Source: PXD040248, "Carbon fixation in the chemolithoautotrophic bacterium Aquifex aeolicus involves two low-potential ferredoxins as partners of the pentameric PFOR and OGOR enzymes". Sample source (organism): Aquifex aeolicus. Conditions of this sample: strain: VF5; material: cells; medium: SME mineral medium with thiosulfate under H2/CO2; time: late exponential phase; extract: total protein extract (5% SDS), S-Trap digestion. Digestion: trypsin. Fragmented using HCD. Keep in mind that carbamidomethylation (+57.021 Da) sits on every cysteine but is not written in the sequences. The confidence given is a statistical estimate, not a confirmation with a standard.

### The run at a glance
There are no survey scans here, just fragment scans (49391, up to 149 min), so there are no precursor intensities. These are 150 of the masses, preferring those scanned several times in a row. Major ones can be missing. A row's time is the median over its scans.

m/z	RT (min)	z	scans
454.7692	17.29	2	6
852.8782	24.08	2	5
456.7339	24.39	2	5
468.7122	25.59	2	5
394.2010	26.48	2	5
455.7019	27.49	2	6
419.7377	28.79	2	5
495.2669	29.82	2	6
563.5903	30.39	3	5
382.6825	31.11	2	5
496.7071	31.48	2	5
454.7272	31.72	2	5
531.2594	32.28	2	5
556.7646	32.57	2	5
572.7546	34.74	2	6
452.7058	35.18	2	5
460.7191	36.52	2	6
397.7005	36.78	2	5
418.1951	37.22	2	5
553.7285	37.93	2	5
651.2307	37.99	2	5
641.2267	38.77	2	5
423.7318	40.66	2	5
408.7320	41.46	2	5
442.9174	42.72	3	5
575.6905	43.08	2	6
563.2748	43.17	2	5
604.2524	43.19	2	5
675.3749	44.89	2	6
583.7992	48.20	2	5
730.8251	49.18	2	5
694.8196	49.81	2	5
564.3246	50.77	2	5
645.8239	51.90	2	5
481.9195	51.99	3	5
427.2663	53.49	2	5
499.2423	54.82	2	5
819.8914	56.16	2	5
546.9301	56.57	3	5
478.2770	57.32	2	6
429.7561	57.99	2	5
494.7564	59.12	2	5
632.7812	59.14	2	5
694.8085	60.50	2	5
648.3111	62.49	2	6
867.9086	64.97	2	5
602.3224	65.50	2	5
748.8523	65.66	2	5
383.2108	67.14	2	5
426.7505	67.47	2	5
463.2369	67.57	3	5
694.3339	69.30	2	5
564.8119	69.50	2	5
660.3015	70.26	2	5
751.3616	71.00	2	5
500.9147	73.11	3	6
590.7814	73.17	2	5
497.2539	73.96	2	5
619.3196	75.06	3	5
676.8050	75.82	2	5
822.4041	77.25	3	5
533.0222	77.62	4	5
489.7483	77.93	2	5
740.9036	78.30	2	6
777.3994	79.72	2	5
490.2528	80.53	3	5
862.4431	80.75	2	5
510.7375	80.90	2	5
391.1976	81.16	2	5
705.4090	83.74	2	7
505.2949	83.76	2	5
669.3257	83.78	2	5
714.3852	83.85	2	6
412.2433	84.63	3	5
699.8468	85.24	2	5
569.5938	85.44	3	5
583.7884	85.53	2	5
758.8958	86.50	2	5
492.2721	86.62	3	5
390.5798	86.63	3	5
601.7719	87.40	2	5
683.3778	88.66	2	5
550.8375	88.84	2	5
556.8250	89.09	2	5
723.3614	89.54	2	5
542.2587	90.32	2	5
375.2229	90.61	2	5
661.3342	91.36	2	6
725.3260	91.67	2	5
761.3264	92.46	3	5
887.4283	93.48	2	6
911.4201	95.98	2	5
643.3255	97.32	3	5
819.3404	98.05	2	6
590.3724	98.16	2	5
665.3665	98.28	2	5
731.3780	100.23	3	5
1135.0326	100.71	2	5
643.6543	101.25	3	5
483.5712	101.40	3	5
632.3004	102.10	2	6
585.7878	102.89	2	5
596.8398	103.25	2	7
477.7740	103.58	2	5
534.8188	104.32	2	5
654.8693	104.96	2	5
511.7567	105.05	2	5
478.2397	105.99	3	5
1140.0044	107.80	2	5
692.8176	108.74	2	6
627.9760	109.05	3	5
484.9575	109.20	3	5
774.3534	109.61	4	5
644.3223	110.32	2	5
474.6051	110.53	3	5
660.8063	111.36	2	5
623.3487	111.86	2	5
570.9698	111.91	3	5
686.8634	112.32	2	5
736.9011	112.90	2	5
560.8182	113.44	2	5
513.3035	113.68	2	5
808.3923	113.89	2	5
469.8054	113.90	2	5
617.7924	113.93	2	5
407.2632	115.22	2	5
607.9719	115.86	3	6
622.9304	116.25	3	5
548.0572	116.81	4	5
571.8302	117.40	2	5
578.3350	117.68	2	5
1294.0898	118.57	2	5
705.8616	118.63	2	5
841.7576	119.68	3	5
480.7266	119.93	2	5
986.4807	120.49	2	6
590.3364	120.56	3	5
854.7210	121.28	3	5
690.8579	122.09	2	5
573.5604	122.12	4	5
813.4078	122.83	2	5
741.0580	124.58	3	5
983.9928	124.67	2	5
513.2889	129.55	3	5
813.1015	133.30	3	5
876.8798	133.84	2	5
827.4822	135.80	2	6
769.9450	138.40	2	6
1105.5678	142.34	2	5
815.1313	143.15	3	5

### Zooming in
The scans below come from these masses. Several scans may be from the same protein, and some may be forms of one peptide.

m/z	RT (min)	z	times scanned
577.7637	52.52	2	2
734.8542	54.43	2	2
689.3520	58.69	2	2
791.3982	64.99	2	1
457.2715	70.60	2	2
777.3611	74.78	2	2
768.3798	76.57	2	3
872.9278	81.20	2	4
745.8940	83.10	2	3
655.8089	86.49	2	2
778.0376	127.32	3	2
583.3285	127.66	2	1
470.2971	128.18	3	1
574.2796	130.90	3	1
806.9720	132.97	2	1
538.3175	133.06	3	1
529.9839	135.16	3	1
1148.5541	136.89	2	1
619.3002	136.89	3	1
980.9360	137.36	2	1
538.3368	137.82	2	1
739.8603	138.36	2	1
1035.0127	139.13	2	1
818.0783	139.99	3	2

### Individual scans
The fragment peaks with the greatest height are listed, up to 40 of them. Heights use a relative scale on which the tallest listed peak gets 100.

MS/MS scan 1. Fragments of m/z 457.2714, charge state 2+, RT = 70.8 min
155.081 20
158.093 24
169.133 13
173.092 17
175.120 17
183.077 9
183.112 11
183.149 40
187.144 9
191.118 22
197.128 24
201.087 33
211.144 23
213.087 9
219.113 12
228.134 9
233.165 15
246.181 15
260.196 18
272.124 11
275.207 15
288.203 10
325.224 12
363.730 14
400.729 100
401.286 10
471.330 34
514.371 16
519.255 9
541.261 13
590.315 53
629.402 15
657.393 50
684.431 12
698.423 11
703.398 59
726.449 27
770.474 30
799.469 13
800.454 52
Annotation: 260.196 = y2 +LK | 590.315 = y5 +SNE | 703.398 = y6 +L | 800.454 = y7 +P | 400.729 = y7++ | 211.144 = b2 +LP | 183.149 = a2 | 541.261 = int(PLSNE)
Ranked matches:
  LPLSNELK (confidence 0.95)

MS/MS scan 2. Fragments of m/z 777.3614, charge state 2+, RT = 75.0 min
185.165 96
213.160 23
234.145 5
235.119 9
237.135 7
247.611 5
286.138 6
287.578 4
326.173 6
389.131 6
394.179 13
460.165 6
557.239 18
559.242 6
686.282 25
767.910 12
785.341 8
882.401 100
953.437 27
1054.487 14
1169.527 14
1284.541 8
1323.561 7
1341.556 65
Annotation: 234.145 = y2 +SK | 394.179 = y3 +C | 557.239 = y4 +Y | 686.282 = y5 +E | 785.341 = y6 +V | 882.401 = y7 +P | 953.437 = y8 +A | 1054.487 = y9 +T | 1284.541 = y11 +DD | 1341.556 = y12 +G | 213.160 = b2 +VI | 1323.561 = y12-H2O | 185.165 = a2 | 286.138 = int(IGD) | 326.173 = int(PVE) | 389.131 = int(GDDT)
Ranked matches:
  VIGDDTAPVEYCSK (confidence 0.99)

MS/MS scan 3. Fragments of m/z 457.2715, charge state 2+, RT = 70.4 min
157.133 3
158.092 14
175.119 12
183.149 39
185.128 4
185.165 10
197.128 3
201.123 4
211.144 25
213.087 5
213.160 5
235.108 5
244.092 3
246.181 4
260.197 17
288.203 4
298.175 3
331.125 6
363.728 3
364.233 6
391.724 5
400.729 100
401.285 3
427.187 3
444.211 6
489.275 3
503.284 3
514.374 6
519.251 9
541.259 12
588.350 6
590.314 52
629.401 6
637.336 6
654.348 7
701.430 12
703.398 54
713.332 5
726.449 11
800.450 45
The same precursor as scan 1 and at about the same time. Recurring here: that scan's b2, y2, y5, y6, y7 and y7++.
Annotation: 260.197 = y2 +LK | 503.284 = y4 +NE | 590.314 = y5 +S | 703.398 = y6 +L | 800.450 = y7 +P | 400.729 = y7++ | 211.144 = b2 +LP | 654.348 = b6 | 391.724 = y7-H2O++ | 183.149 = a2 | 201.123 = int(LS) | 244.092 = int(NE) | 298.175 = int(PLS) | 331.125 = int(SNE) | 444.211 = int(LSNE) | 541.259 = int(PLSNE)
Ranked matches:
  LPLSNELK (confidence 0.99)

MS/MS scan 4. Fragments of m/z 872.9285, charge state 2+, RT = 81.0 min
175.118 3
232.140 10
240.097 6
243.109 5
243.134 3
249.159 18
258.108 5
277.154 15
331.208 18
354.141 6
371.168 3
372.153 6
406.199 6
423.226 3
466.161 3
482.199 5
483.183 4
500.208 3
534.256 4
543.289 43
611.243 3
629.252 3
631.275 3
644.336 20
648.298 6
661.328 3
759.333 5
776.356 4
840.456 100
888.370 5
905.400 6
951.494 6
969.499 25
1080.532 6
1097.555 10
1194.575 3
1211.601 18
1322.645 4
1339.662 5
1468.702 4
Annotation: 175.118 = y1 +R | 232.140 = y2 +G | 331.208 = y3 +V | 543.289 = y5 +PD | 644.336 = y6 +T | 840.456 = y8 +PV | 969.499 = y9 +E | 1097.555 = y10 +Q | 1211.601 = y11 +N | 1339.662 = y12 +Q | 1468.702 = y13 +E | 277.154 = b2 +YL | 406.199 = b3 +E | 534.256 = b4 +Q | 648.298 = b5 +N | 776.356 = b6 +Q | 905.400 = b7 +E | 951.494 = y9-H2O | 1080.532 = y10-NH3 | 1194.575 = y11-NH3 | 1322.645 = y12-NH3 | 661.328 = y12-H2O++ | 631.275 = b5-NH3 | 759.333 = b6-NH3 | 888.370 = b7-NH3 | 249.159 = a2 | 240.097 = int(EQ-H2O) | 243.109 = int(QN) | 243.134 = int(LE) | 258.108 = int(EQ) | 354.141 = int(EQN-H2O) | 371.168 = int(QNQ) | 372.153 = int(EQN) | 500.208 = int(EQNQ)
Ranked matches:
  YLEQNQEPVTPDVGR (confidence 0.99)

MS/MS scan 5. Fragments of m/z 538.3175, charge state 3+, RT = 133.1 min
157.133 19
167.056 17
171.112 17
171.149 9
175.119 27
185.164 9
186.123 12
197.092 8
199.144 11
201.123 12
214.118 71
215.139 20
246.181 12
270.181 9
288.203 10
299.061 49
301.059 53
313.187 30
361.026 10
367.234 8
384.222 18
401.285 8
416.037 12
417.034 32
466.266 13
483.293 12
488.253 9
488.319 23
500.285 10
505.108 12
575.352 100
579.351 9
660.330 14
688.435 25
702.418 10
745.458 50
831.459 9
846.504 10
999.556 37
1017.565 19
Annotation: 175.119 = y1 +R | 288.203 = y2 +L | 401.285 = y3 +L | 488.319 = y4 +S | 575.352 = y5 +S | 688.435 = y6 +L | 745.458 = y7 +G | 846.504 = y8 +T | 1017.565 = y11 +GGG | 214.118 = b2 +VN | 313.187 = b3 +V | 483.293 = b5 +VA | 999.556 = y11-H2O | 500.285 = y11-H2O++ | 197.092 = b2-NH3 | 466.266 = b5-NH3 | 579.351 = b6-NH3 | 186.123 = a2 | 171.112 = int(VA) | 171.149 = int(VV-CO) | 199.144 = int(VV) | 201.123 = int(LS) | 270.181 = int(VVA) | 384.222 = int(NVVA)
Ranked matches:
  VNVVAIGGGTGLSSLLR (confidence 0.99)

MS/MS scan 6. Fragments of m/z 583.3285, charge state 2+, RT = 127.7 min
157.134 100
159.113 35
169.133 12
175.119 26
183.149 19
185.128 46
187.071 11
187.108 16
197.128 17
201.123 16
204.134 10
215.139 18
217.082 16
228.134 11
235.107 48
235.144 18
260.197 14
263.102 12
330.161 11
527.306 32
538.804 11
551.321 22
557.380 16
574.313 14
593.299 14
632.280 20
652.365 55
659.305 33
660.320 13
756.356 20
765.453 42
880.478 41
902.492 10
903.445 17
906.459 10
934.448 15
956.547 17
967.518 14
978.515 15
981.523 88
Annotation: 260.197 = y2 +LK | 551.321 = y5 +GSF | 652.365 = y6 +T | 765.453 = y7 +I | 880.478 = y8 +D | 981.523 = y9 +T | 185.128 = b2 +AL | 906.459 = b9 | 538.804 = y10-H2O++ | 157.134 = a2 | 197.128 = int(LT-H2O) | 215.139 = int(LT) | 217.082 = int(TD) | 235.107 = int(SF)
Ranked matches:
  ALTDITGSFLK (confidence 0.99)

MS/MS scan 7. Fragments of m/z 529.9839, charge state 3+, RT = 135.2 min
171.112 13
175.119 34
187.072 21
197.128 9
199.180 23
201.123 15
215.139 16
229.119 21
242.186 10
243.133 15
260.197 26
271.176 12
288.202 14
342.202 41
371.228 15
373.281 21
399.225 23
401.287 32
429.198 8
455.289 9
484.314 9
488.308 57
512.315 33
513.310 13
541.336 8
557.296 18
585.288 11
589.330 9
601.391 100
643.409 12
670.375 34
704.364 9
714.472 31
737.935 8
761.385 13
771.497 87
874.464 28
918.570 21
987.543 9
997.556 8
Annotation: 260.197 = y2 +IK | 373.281 = y3 +L | 488.308 = y4 +D | 601.391 = y5 +I | 714.472 = y6 +L | 771.497 = y7 +G | 918.570 = y8 +F | 737.935 = y13++ | 242.186 = b2 +LK | 371.228 = b3 +E | 484.314 = b4 +L | 541.336 = b5 +G | 271.176 = b5++ | 670.375 = b6 +E | 874.464 = b8 +FG | 987.543 = b9 +L | 171.112 = int(LG) | 187.072 = int(GE) | 201.123 = int(ID-CO) | 215.139 = int(EL-CO) | 229.119 = int(ID) | 243.133 = int(EL) | 342.202 = int(LID) | 399.225 = int(GLID) | 429.198 = int(ELGE) | 455.289 = int(LIDL)
Ranked matches:
  LKELGEFGLIDLIK (confidence 0.99)

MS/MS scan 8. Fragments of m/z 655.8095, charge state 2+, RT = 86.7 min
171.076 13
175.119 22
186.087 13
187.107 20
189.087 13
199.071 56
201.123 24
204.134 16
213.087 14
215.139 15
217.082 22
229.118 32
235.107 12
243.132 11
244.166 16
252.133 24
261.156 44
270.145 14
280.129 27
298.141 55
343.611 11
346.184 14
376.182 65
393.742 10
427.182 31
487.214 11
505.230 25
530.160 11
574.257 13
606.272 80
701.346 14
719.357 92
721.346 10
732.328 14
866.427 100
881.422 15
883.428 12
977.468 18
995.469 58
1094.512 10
Annotation: 204.134 = y2 +GK | 261.156 = y3 +G | 376.182 = y4 +N(deam) | 505.230 = y5 +E | 606.272 = y6 +T | 719.357 = y7 +L | 866.427 = y8 +F | 995.469 = y9 +E | 217.082 = b2 +ES | 187.107 = y2-NH3 | 487.214 = y5-H2O | 701.346 = y7-H2O | 199.071 = b2-H2O | 298.141 = b3-H2O | 427.182 = b4-H2O | 574.257 = b5-H2O | 189.087 = a2 | 201.123 = int(VE-CO) | 215.139 = int(LT) | 229.118 = int(VE)
Ranked matches:
  ESVEFLTEN(deam)GGK (confidence 0.99)

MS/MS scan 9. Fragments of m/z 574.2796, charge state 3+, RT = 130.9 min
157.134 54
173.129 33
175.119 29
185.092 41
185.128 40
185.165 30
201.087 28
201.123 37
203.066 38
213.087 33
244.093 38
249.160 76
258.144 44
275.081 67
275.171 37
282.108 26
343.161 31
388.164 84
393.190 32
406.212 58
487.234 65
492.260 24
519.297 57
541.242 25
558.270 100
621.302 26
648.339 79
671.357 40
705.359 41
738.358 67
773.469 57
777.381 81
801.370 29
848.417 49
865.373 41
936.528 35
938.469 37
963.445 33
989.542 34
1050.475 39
Annotation: 275.171 = y2 +QK | 406.212 = y3 +M | 519.297 = y4 +L | 648.339 = y5 +E | 777.381 = y6 +E | 848.417 = y7 +A | 963.445 = y8 +D | 1050.475 = y9 +S | 275.081 = b2 +NC | 388.164 = b3 +I | 487.234 = b4 +V | 558.270 = b5 +A | 671.357 = b6 +L | 258.144 = y2-NH3 | 541.242 = b5-NH3 | 157.134 = int(AL-CO) | 173.129 = int(LS-CO) | 185.128 = int(AL) | 201.087 = int(AE) | 201.123 = int(LS) | 203.066 = int(SD)
Ranked matches:
  NCIVALSDAEELMQK (confidence 0.99)

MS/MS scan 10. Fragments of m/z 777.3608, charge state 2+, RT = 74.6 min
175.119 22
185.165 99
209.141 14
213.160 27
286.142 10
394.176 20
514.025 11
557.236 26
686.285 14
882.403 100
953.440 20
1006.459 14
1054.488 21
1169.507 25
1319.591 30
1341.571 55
The same precursor as scan 2 and at about the same time. The peaks in common include scan 2's b2, y3, y4, y5, y7, y8, y9 and y12.
Annotation: 394.176 = y3 +CSK | 557.236 = y4 +Y | 686.285 = y5 +E | 882.403 = y7 +PV | 953.440 = y8 +A | 1054.488 = y9 +T | 1169.507 = y10 +D | 1341.571 = y12 +GD | 213.160 = b2 +VI | 185.165 = a2 | 286.142 = int(IGD)
Ranked matches:
  VIGDDTAPVEYCSK (confidence 0.99)

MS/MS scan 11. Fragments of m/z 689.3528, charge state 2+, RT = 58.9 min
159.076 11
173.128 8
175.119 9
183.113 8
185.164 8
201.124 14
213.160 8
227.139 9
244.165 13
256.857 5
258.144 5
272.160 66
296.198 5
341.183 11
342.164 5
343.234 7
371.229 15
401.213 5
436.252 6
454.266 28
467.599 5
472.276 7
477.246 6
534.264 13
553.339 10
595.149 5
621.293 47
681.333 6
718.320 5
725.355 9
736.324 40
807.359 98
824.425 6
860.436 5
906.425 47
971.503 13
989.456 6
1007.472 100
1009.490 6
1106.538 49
Annotation: 175.119 = y1 +R | 534.264 = y6 | 621.293 = y7 +S | 736.324 = y8 +D | 807.359 = y9 +A | 906.425 = y10 +V | 1007.472 = y11 +T | 1106.538 = y12 +V | 159.076 = b2 +SA | 272.160 = b3 +I | 371.229 = b4 +V | 472.276 = b5 +T | 989.456 = y11-H2O | 454.266 = b5-H2O | 553.339 = b6-H2O | 244.165 = a3 | 343.234 = a4 | 173.128 = int(VT-CO) | 183.113 = int(VT-H2O) | 185.164 = int(IV-CO) | 201.124 = int(VT) | 213.160 = int(IV)
Ranked matches:
  SAIVTVADSGGSTGR (confidence 0.99)

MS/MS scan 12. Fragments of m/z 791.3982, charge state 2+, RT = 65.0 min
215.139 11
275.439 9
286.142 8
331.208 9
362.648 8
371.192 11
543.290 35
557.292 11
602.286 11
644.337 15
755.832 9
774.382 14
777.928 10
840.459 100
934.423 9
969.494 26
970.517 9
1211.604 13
Compared with scan 4, the neutral mass is about 163.06 Da lighter. The peaks in common include that scan's y3, y5, y6, y8, y9 and y11. Shifted by that mass: scan 4's b4 to 371.192 (b3 here).
Annotation: 331.208 = y3 +VGR | 543.290 = y5 +PD | 644.337 = y6 +T | 840.459 = y8 +PV | 969.494 = y9 +E | 1211.604 = y11 +NQ | 371.192 = b3 +LEQ | 215.139 = a2
Ranked matches:
  LEQNQEPVTPDVGR (confidence 0.90)

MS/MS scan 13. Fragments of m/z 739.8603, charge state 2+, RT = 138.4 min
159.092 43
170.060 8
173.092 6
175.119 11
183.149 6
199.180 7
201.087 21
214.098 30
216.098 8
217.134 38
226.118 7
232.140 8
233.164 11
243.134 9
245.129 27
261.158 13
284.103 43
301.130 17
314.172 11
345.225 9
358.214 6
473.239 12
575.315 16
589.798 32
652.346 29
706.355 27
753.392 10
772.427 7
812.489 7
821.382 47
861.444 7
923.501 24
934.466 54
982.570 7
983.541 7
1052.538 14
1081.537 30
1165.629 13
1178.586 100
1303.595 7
Annotation: 175.119 = y1 +R | 232.140 = y2 +G | 345.225 = y3 +I | 575.315 = y5 +TE | 706.355 = y6 +M | 821.382 = y7 +D | 934.466 = y8 +L | 1081.537 = y9 +F | 1178.586 = y10 +P | 589.798 = y10++ | 301.130 = b2 +WN | 284.103 = b2-NH3 | 217.134 = int(PF-CO) | 233.164 = int(FL-CO) | 243.134 = int(EI) | 245.129 = int(PF) | 261.158 = int(FL) | 358.214 = int(PFL) | 473.239 = int(PFLD) | 159.092 = Imm-W
Ranked matches:
  WNPFLDMTEIGR (confidence 0.99)

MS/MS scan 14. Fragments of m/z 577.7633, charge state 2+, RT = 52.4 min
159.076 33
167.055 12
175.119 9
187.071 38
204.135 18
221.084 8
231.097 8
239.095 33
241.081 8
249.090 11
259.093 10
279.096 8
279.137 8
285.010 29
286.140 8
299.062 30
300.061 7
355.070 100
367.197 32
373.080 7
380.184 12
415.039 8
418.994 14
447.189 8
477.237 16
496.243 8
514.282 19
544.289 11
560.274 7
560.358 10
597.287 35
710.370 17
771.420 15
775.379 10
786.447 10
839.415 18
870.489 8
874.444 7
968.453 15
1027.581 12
Annotation: 204.135 = y2 +GK | 367.197 = y3 +Y | 496.243 = y4 +E | 597.287 = y5 +T | 710.370 = y6 +I | 839.415 = y7 +E | 968.453 = y8 +E | 187.071 = b2 +GE | 159.076 = a2
Ranked matches:
  GEEEITEYGK (confidence 0.99)

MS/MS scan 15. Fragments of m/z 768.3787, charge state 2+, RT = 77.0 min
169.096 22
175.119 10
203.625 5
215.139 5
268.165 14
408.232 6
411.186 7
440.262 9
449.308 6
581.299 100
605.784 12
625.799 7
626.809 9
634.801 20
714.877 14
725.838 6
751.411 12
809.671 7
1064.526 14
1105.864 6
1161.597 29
Annotation: no ion series assigned
Ranked matches: unassigned

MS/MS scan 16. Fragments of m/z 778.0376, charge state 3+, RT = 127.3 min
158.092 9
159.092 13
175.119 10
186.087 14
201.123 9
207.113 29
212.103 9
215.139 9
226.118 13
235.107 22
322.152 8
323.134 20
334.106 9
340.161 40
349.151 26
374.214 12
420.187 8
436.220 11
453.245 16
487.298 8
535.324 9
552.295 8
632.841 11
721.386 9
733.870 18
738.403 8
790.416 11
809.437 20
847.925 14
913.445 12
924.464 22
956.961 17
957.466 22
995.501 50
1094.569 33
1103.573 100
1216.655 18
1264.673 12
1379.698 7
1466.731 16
Annotation: 175.119 = y1 +R | 374.214 = y3 +AQ | 487.298 = y4 +L | 738.403 = y6 +NH | 809.437 = y7 +A | 924.464 = y8 +D | 995.501 = y9 +A | 1094.569 = y10 +V | 1264.673 = y12 +GL | 632.841 = y12++ | 1379.698 = y13 +D | 1466.731 = y14 +S | 733.870 = y14++ | 790.416 = y15++ +I | 847.925 = y16++ +D | 913.445 = y17++ +M | 956.961 = y18++ +S | 235.107 = b2 +YA | 349.151 = b3 +N | 420.187 = b4 +A | 158.092 = y1-NH3 | 207.113 = a2 | 186.087 = int(AN) | 201.123 = int(IS) | 334.106 = int(SMD) | 957.466 = y18++ iso1
Ranked matches:
  YANASMDISDGLVADANHLAQR (confidence 0.99)

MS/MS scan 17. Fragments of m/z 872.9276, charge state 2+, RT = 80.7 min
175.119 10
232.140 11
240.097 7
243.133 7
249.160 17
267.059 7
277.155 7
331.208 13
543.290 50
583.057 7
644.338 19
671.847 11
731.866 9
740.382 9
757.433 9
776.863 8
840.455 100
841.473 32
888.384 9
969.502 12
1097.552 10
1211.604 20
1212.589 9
The same precursor as scan 4 and at about the same time. Recurring here: scan 4's y2, y3, y5, y6, y8, y9, y10 and y11.
Annotation: 175.119 = y1 +R | 232.140 = y2 +G | 331.208 = y3 +V | 543.290 = y5 +PD | 644.338 = y6 +T | 840.455 = y8 +PV | 969.502 = y9 +E | 1097.552 = y10 +Q | 1211.604 = y11 +N | 277.155 = b2 +YL | 888.384 = b7-NH3 | 249.160 = a2 | 243.133 = int(LE)
Ranked matches:
  YLEQNQEPVTPDVGR (confidence 0.99)

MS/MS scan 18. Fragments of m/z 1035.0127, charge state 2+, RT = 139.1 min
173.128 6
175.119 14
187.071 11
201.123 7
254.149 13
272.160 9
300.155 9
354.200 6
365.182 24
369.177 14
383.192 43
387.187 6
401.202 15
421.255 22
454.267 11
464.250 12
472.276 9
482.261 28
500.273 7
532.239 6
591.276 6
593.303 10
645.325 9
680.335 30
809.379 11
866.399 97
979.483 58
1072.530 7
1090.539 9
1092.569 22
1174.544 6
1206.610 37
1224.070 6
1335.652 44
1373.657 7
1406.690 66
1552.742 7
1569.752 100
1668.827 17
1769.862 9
Annotation: 175.119 = y1 +R | 421.255 = y3 +FV | 593.303 = y5 +GD | 680.335 = y6 +S | 809.379 = y7 +E | 866.399 = y8 +G | 979.483 = y9 +I | 1092.569 = y10 +L | 1206.610 = y11 +N | 1335.652 = y12 +E | 1406.690 = y13 +A | 1569.752 = y14 +Y | 1668.827 = y15 +V | 1769.862 = y16 +T | 187.071 = b2 +EG | 300.155 = b3 +I | 401.202 = b4 +T | 500.273 = b5 +V | 1090.539 = b10 | 383.192 = b4-H2O | 482.261 = b5-H2O | 645.325 = b6-H2O | 1072.530 = b10-H2O | 272.160 = a3 | 472.276 = a5 | 173.128 = int(TV-CO) | 201.123 = int(TV) | 387.187 = int(IGES)
Ranked matches:
  EGITVYAENLIGESGDFVR (confidence 0.99)

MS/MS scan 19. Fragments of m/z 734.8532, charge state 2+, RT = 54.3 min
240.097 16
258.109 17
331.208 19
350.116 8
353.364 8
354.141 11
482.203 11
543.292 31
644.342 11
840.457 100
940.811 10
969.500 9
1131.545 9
Against scan 12, this peptide measures about 113.09 Da lighter. The peaks in common include that scan's y3, y5, y6, y8 and y9. Shifted by that mass: that scan's b3 to 258.109 (b2 here).
Annotation: 331.208 = y3 +VGR | 543.292 = y5 +PD | 644.342 = y6 +T | 840.457 = y8 +PV | 969.500 = y9 +E | 258.109 = b2 +EQ | 240.097 = b2-H2O | 354.141 = b3-H2O | 482.203 = b4-H2O
Ranked matches:
  EQNQEPVTPDVGR (confidence 0.99)

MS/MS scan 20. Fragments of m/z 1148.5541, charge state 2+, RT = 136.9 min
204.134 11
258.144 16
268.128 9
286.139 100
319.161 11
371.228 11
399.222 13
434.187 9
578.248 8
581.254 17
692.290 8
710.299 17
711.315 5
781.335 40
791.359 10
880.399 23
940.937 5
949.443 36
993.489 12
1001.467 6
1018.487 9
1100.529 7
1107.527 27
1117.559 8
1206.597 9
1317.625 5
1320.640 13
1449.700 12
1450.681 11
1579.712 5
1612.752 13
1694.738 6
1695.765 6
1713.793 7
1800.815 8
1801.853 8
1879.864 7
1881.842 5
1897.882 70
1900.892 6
Annotation: 204.134 = y2 +GK | 319.161 = y3 +D | 434.187 = y4 +D | 581.254 = y5 +F | 710.299 = y6 +E | 781.335 = y7 +A | 880.399 = y8 +V | 993.489 = y9 +L | 1107.527 = y10 +N | 1206.597 = y11 +V | 1320.640 = y12 +N | 1612.752 = y14 +YE | 1713.793 = y15 +T | 1800.815 = y16 +S | 1897.882 = y17 +P | 949.443 = y17++ | 286.139 = b3 +GDI | 399.222 = b4 +I | 692.290 = y6-H2O | 1879.864 = y17-H2O | 940.937 = y17-NH3++ | 268.128 = b3-H2O | 258.144 = a3 | 371.228 = a4 | 578.248 = int(PSTYE)
Ranked matches:
  GDIIPSTYENVNLVAEFDDGK (confidence 0.99)

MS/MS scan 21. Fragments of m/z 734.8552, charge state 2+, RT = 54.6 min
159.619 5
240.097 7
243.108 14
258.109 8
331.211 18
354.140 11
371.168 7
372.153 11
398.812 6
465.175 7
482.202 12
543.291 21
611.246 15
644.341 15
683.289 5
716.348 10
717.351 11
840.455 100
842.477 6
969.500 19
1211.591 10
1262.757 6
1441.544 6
The same precursor as scan 19 and at about the same time. Recurring here: that scan's b2, y3, y5, y6, y8 and y9.
Annotation: 331.211 = y3 +VGR | 543.291 = y5 +PD | 644.341 = y6 +T | 840.455 = y8 +PV | 969.500 = y9 +E | 1211.591 = y11 +NQ | 258.109 = b2 +EQ | 372.153 = b3 +N | 240.097 = b2-H2O | 354.140 = b3-H2O | 482.202 = b4-H2O | 611.246 = b5-H2O | 243.108 = int(QN) | 371.168 = int(QNQ)
Ranked matches:
  EQNQEPVTPDVGR (confidence 0.99)

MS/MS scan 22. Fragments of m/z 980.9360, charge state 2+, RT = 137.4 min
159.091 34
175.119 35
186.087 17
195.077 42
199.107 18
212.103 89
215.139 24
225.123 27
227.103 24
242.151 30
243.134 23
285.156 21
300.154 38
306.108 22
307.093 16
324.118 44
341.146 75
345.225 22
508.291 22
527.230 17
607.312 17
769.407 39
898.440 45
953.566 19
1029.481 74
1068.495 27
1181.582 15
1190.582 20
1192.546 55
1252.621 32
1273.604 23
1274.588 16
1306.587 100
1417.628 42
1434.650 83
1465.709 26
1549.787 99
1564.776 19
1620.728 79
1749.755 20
Annotation: 175.119 = y1 +R | 345.225 = y3 +GL | 508.291 = y4 +Y | 769.407 = y6 +NF | 898.440 = y7 +E | 1029.481 = y8 +M | 1192.546 = y9 +Y | 1306.587 = y10 +N | 1434.650 = y11 +Q | 1620.728 = y12 +W | 1749.755 = y13 +E | 212.103 = b2 +NP | 341.146 = b3 +E | 527.230 = b4 +W | 1417.628 = y11-NH3 | 195.077 = b2-NH3 | 324.118 = b3-NH3 | 199.107 = int(PE-CO) | 227.103 = int(PE) | 159.091 = Imm-W
Ranked matches:
  NPEWQNYMENFYGLR (confidence 0.99)

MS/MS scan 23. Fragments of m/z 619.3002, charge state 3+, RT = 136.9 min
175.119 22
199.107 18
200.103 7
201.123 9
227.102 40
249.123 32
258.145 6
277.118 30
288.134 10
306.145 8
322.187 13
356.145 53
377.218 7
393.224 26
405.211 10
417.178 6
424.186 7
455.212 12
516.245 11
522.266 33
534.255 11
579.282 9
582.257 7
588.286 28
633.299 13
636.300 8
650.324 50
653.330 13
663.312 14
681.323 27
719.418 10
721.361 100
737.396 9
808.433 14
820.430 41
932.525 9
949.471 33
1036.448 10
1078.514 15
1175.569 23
Annotation: no ion series assigned
Ranked matches: unidentified

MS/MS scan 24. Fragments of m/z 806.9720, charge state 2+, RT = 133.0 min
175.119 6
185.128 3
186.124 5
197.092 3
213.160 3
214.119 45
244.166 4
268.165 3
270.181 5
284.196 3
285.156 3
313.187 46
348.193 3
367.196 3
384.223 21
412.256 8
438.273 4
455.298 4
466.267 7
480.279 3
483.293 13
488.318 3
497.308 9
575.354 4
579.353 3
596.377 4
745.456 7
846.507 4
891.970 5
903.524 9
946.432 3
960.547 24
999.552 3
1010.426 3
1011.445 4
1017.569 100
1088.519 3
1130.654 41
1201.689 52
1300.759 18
The same neutral mass as scan 5, at another charge and at about the same time. Shared peaks include scan 5's b3, b5, y1, y4, y5, y7, y8 and y11.
Annotation: 175.119 = y1 +R | 488.318 = y4 +SLL | 575.354 = y5 +S | 745.456 = y7 +GL | 846.507 = y8 +T | 903.524 = y9 +G | 960.547 = y10 +G | 1017.569 = y11 +G | 1130.654 = y12 +I | 1201.689 = y13 +A | 1300.759 = y14 +V | 214.119 = b2 +VN | 313.187 = b3 +V | 412.256 = b4 +V | 483.293 = b5 +A | 596.377 = b6 +I | 999.552 = y11-H2O | 197.092 = b2-NH3 | 466.267 = b5-NH3 | 579.353 = b6-NH3 | 186.124 = a2 | 455.298 = a5 | 185.128 = int(AI) | 270.181 = int(VVA) | 284.196 = int(VAI) | 285.156 = int(IGGG) | 384.223 = int(NVVA)
Ranked matches:
  VNVVAIGGGTGLSSLLR (confidence 0.99)

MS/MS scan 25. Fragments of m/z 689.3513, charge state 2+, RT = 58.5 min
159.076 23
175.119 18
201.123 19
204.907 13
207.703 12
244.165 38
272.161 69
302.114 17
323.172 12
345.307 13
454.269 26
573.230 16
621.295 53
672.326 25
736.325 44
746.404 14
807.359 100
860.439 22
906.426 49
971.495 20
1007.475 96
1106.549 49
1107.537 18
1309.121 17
The same precursor as scan 11 and at about the same time. Recurring here: scan 11's b3, y1, y7, y8, y9, y10, y11 and y12.
Annotation: 175.119 = y1 +R | 621.295 = y7 | 736.325 = y8 +D | 807.359 = y9 +A | 906.426 = y10 +V | 1007.475 = y11 +T | 1106.549 = y12 +V | 159.076 = b2 +SA | 272.161 = b3 +I | 454.269 = b5-H2O | 244.165 = a3 | 201.123 = int(VT)
Ranked matches:
  SAIVTVADSGGSTGR (confidence 0.99)

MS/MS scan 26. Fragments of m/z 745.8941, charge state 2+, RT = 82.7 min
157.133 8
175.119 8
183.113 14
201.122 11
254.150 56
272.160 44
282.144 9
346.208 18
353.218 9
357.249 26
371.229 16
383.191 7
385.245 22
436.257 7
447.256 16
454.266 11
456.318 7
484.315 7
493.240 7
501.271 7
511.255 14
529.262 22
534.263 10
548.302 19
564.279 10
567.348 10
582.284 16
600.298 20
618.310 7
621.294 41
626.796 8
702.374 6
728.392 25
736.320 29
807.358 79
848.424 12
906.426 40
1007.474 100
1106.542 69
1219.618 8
Relative to scan 11, the neutral mass is about 113.08 Da heavier. Shared peaks include scan 11's y1, y6, y7, y8, y9, y10, y11 and y12. Shifted by that mass: that scan's b2 to 272.160 (b3 here), b3 to 385.245 (b4 here), b4 to 484.315 (b5 here).
Annotation: 175.119 = y1 +R | 534.263 = y6 | 621.294 = y7 +S | 736.320 = y8 +D | 807.358 = y9 +A | 906.426 = y10 +V | 1007.474 = y11 +T | 1106.542 = y12 +V | 1219.618 = y13 +I | 201.122 = b2 +LS | 272.160 = b3 +A | 385.245 = b4 +I | 484.315 = b5 +V | 183.113 = b2-H2O | 254.150 = b3-H2O | 567.348 = b6-H2O | 357.249 = a4 | 456.318 = a5 | 371.229 = int(SAIV)
Ranked matches:
  LSAIVTVADSGGSTGR (confidence 0.99)

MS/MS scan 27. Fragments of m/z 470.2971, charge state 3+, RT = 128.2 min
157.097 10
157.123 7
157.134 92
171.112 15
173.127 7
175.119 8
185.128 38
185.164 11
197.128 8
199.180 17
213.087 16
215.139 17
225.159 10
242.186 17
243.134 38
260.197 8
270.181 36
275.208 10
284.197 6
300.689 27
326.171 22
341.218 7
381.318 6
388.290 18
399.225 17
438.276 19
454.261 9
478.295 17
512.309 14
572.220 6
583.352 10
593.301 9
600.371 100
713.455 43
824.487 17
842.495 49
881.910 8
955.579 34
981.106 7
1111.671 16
Annotation: 275.208 = y2 +KK | 388.290 = y3 +L | 600.371 = y5 +PD | 300.689 = y5++ | 713.455 = y6 +I | 842.495 = y7 +E | 955.579 = y8 +I | 478.295 = y8++ | 1111.671 = y10 +GV | 185.128 = b2 +AL | 824.487 = y7-H2O | 157.134 = a2 | 157.097 = int(GV) | 171.112 = int(IG) | 213.087 = int(PD) | 215.139 = int(IE-CO) | 242.186 = int(LK) | 243.134 = int(IE) | 270.181 = int(IGV) | 284.197 = int(LIG) | 326.171 = int(IPD) | 399.225 = int(GVIE)
Ranked matches:
  ALIGVIEIPDLKK (confidence 0.99)

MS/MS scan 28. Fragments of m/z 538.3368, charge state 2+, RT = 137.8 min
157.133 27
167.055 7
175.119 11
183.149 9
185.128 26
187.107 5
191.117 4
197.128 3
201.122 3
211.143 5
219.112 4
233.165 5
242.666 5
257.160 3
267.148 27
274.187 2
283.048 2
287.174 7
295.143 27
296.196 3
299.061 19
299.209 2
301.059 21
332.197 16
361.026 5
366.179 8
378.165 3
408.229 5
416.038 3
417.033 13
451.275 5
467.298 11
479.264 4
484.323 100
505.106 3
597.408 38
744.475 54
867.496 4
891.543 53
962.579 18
Annotation: 175.119 = y1 +R | 274.187 = y2 +V | 484.323 = y4 +PL | 242.666 = y4++ | 597.408 = y5 +I | 299.209 = y5++ | 744.475 = y6 +F | 891.543 = y7 +F | 962.579 = y8 +A | 185.128 = b2 +LA | 332.197 = b3 +F | 479.264 = b4 +F | 257.160 = y2-NH3 | 467.298 = y4-NH3 | 157.133 = a2 | 183.149 = int(IP-CO) | 191.117 = int(AF-CO) | 211.143 = int(IP) | 219.112 = int(AF) | 267.148 = int(FF-CO) | 295.143 = int(FF) | 366.179 = int(AFF) | 408.229 = int(FFI)
Ranked matches:
  LAFFIPLVR (confidence 0.99)

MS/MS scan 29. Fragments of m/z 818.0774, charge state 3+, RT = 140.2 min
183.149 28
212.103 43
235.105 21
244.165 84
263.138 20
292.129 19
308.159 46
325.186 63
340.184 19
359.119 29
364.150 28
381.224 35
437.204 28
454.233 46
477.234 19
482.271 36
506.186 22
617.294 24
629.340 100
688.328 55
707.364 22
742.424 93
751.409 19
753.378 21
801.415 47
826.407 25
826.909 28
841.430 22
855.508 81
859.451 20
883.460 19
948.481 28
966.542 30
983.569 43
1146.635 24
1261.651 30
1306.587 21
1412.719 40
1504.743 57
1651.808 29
Annotation: 244.165 = y2 +PK | 381.224 = y3 +H | 482.271 = y4 +T | 629.340 = y5 +F | 742.424 = y6 +L | 855.508 = y7 +L | 983.569 = y8 +Q | 1146.635 = y9 +Y | 1261.651 = y10 +D | 1504.743 = y13 +GGE | 1651.808 = y14 +F | 826.407 = y14++ | 212.103 = b2 +NP | 325.186 = b3 +I | 454.233 = b4 +E | 617.294 = b5 +Y | 688.328 = b6 +A | 801.415 = b7 +L | 948.481 = b8 +F | 1306.587 = b12 | 966.542 = y8-NH3 | 308.159 = b3-NH3 | 437.204 = b4-NH3 | 292.129 = int(YQ) | 340.184 = int(PIE) | 359.119 = int(GGED) | 364.150 = int(EYA) | 477.234 = int(IEYA) | 826.909 = y14++ iso1
Ranked matches:
  NPIEYALFGGEDYQLLFTHPK (confidence 0.98)

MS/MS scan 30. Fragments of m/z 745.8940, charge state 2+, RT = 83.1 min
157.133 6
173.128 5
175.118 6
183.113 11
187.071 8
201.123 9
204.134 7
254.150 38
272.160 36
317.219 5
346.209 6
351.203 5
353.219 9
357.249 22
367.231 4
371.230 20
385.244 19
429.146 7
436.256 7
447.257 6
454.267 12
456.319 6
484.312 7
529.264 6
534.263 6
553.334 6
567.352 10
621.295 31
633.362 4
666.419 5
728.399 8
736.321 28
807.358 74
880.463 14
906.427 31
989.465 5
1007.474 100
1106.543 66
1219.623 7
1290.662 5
The same precursor as scan 26 and at about the same time. The peaks in common include that scan's y6, y7, y8, y9, y10, y11, y12 and y13.
Annotation: 175.118 = y1 +R | 534.263 = y6 | 621.295 = y7 +S | 736.321 = y8 +D | 807.358 = y9 +A | 906.427 = y10 +V | 1007.474 = y11 +T | 1106.543 = y12 +V | 1219.623 = y13 +I | 1290.662 = y14 +A | 201.123 = b2 +LS | 272.160 = b3 +A | 385.244 = b4 +I | 484.312 = b5 +V | 989.465 = y11-H2O | 183.113 = b2-H2O | 254.150 = b3-H2O | 367.231 = b4-H2O | 567.352 = b6-H2O | 666.419 = b7-H2O | 173.128 = a2 | 357.249 = a4 | 456.319 = a5 | 187.071 = int(AD) | 371.230 = int(SAIV)
Ranked matches:
  LSAIVTVADSGGSTGR (confidence 0.99)

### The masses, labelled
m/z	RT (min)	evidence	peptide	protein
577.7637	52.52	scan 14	GEEEITEYGK	aq_778
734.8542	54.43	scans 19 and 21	EQNQEPVTPDVGR	aq_778
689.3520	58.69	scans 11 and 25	SAIVTVADSGGSTGR	aq_778
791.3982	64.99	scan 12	LEQNQEPVTPDVGR	aq_778
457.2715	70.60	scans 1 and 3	LPLSNELK	thiL
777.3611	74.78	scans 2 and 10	VIGDDTAPVEYCSK	thiL
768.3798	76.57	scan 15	unassigned	-
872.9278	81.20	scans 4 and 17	YLEQNQEPVTPDVGR	aq_778
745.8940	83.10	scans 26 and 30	LSAIVTVADSGGSTGR	aq_778
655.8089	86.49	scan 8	ESVEFLTEN(deam)GGK	rsmH
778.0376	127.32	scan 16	YANASMDISDGLVADANHLAQR	thiL
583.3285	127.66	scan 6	ALTDITGSFLK	aq_778
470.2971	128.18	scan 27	ALIGVIEIPDLKK	nuoN2
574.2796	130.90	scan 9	NCIVALSDAEELMQK	aq_778
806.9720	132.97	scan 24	VNVVAIGGGTGLSSLLR	aq_778
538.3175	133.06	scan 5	VNVVAIGGGTGLSSLLR	aq_778
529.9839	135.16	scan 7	LKELGEFGLIDLIK	thiL
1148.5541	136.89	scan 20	GDIIPSTYENVNLVAEFDDGK	aq_778
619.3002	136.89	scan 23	unassigned	-
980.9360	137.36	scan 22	NPEWQNYMENFYGLR	nuoN2
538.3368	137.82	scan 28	LAFFIPLVR	nuoN2
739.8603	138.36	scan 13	WNPFLDMTEIGR	thiL
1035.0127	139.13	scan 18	EGITVYAENLIGESGDFVR	aq_778
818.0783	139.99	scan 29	NPIEYALFGGEDYQLLFTHPK	thiL

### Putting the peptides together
- Scans 1, 2, 3, 7, 10, 13, 16 and 29: 6 peptides of Thiamine-monophosphate kinase (thiL, O67883). These scans cover residues 3-16, 23-36, 201-222, 234-241, 250-270 and 273-284 of its 306 residues.
- Scans 4, 5, 6, 9, 11, 12, 14, 17, 18, 19, 20, 21, 24, 25, 26 and 30: 11 peptides of Putative gluconeogenesis factor (aq_778, O66974). These scans cover residues 4-20, 33-48, 63-77, 100-110, 123-143, 147-156, 270-284 and 288-306 of its 328 residues.
- Scans 22, 27 and 28: 3 peptides of NADH-quinone oxidoreductase subunit N 2 (nuoN2, O67391). These scans cover residues 5-17, 255-263 and 355-369 of its 488 residues.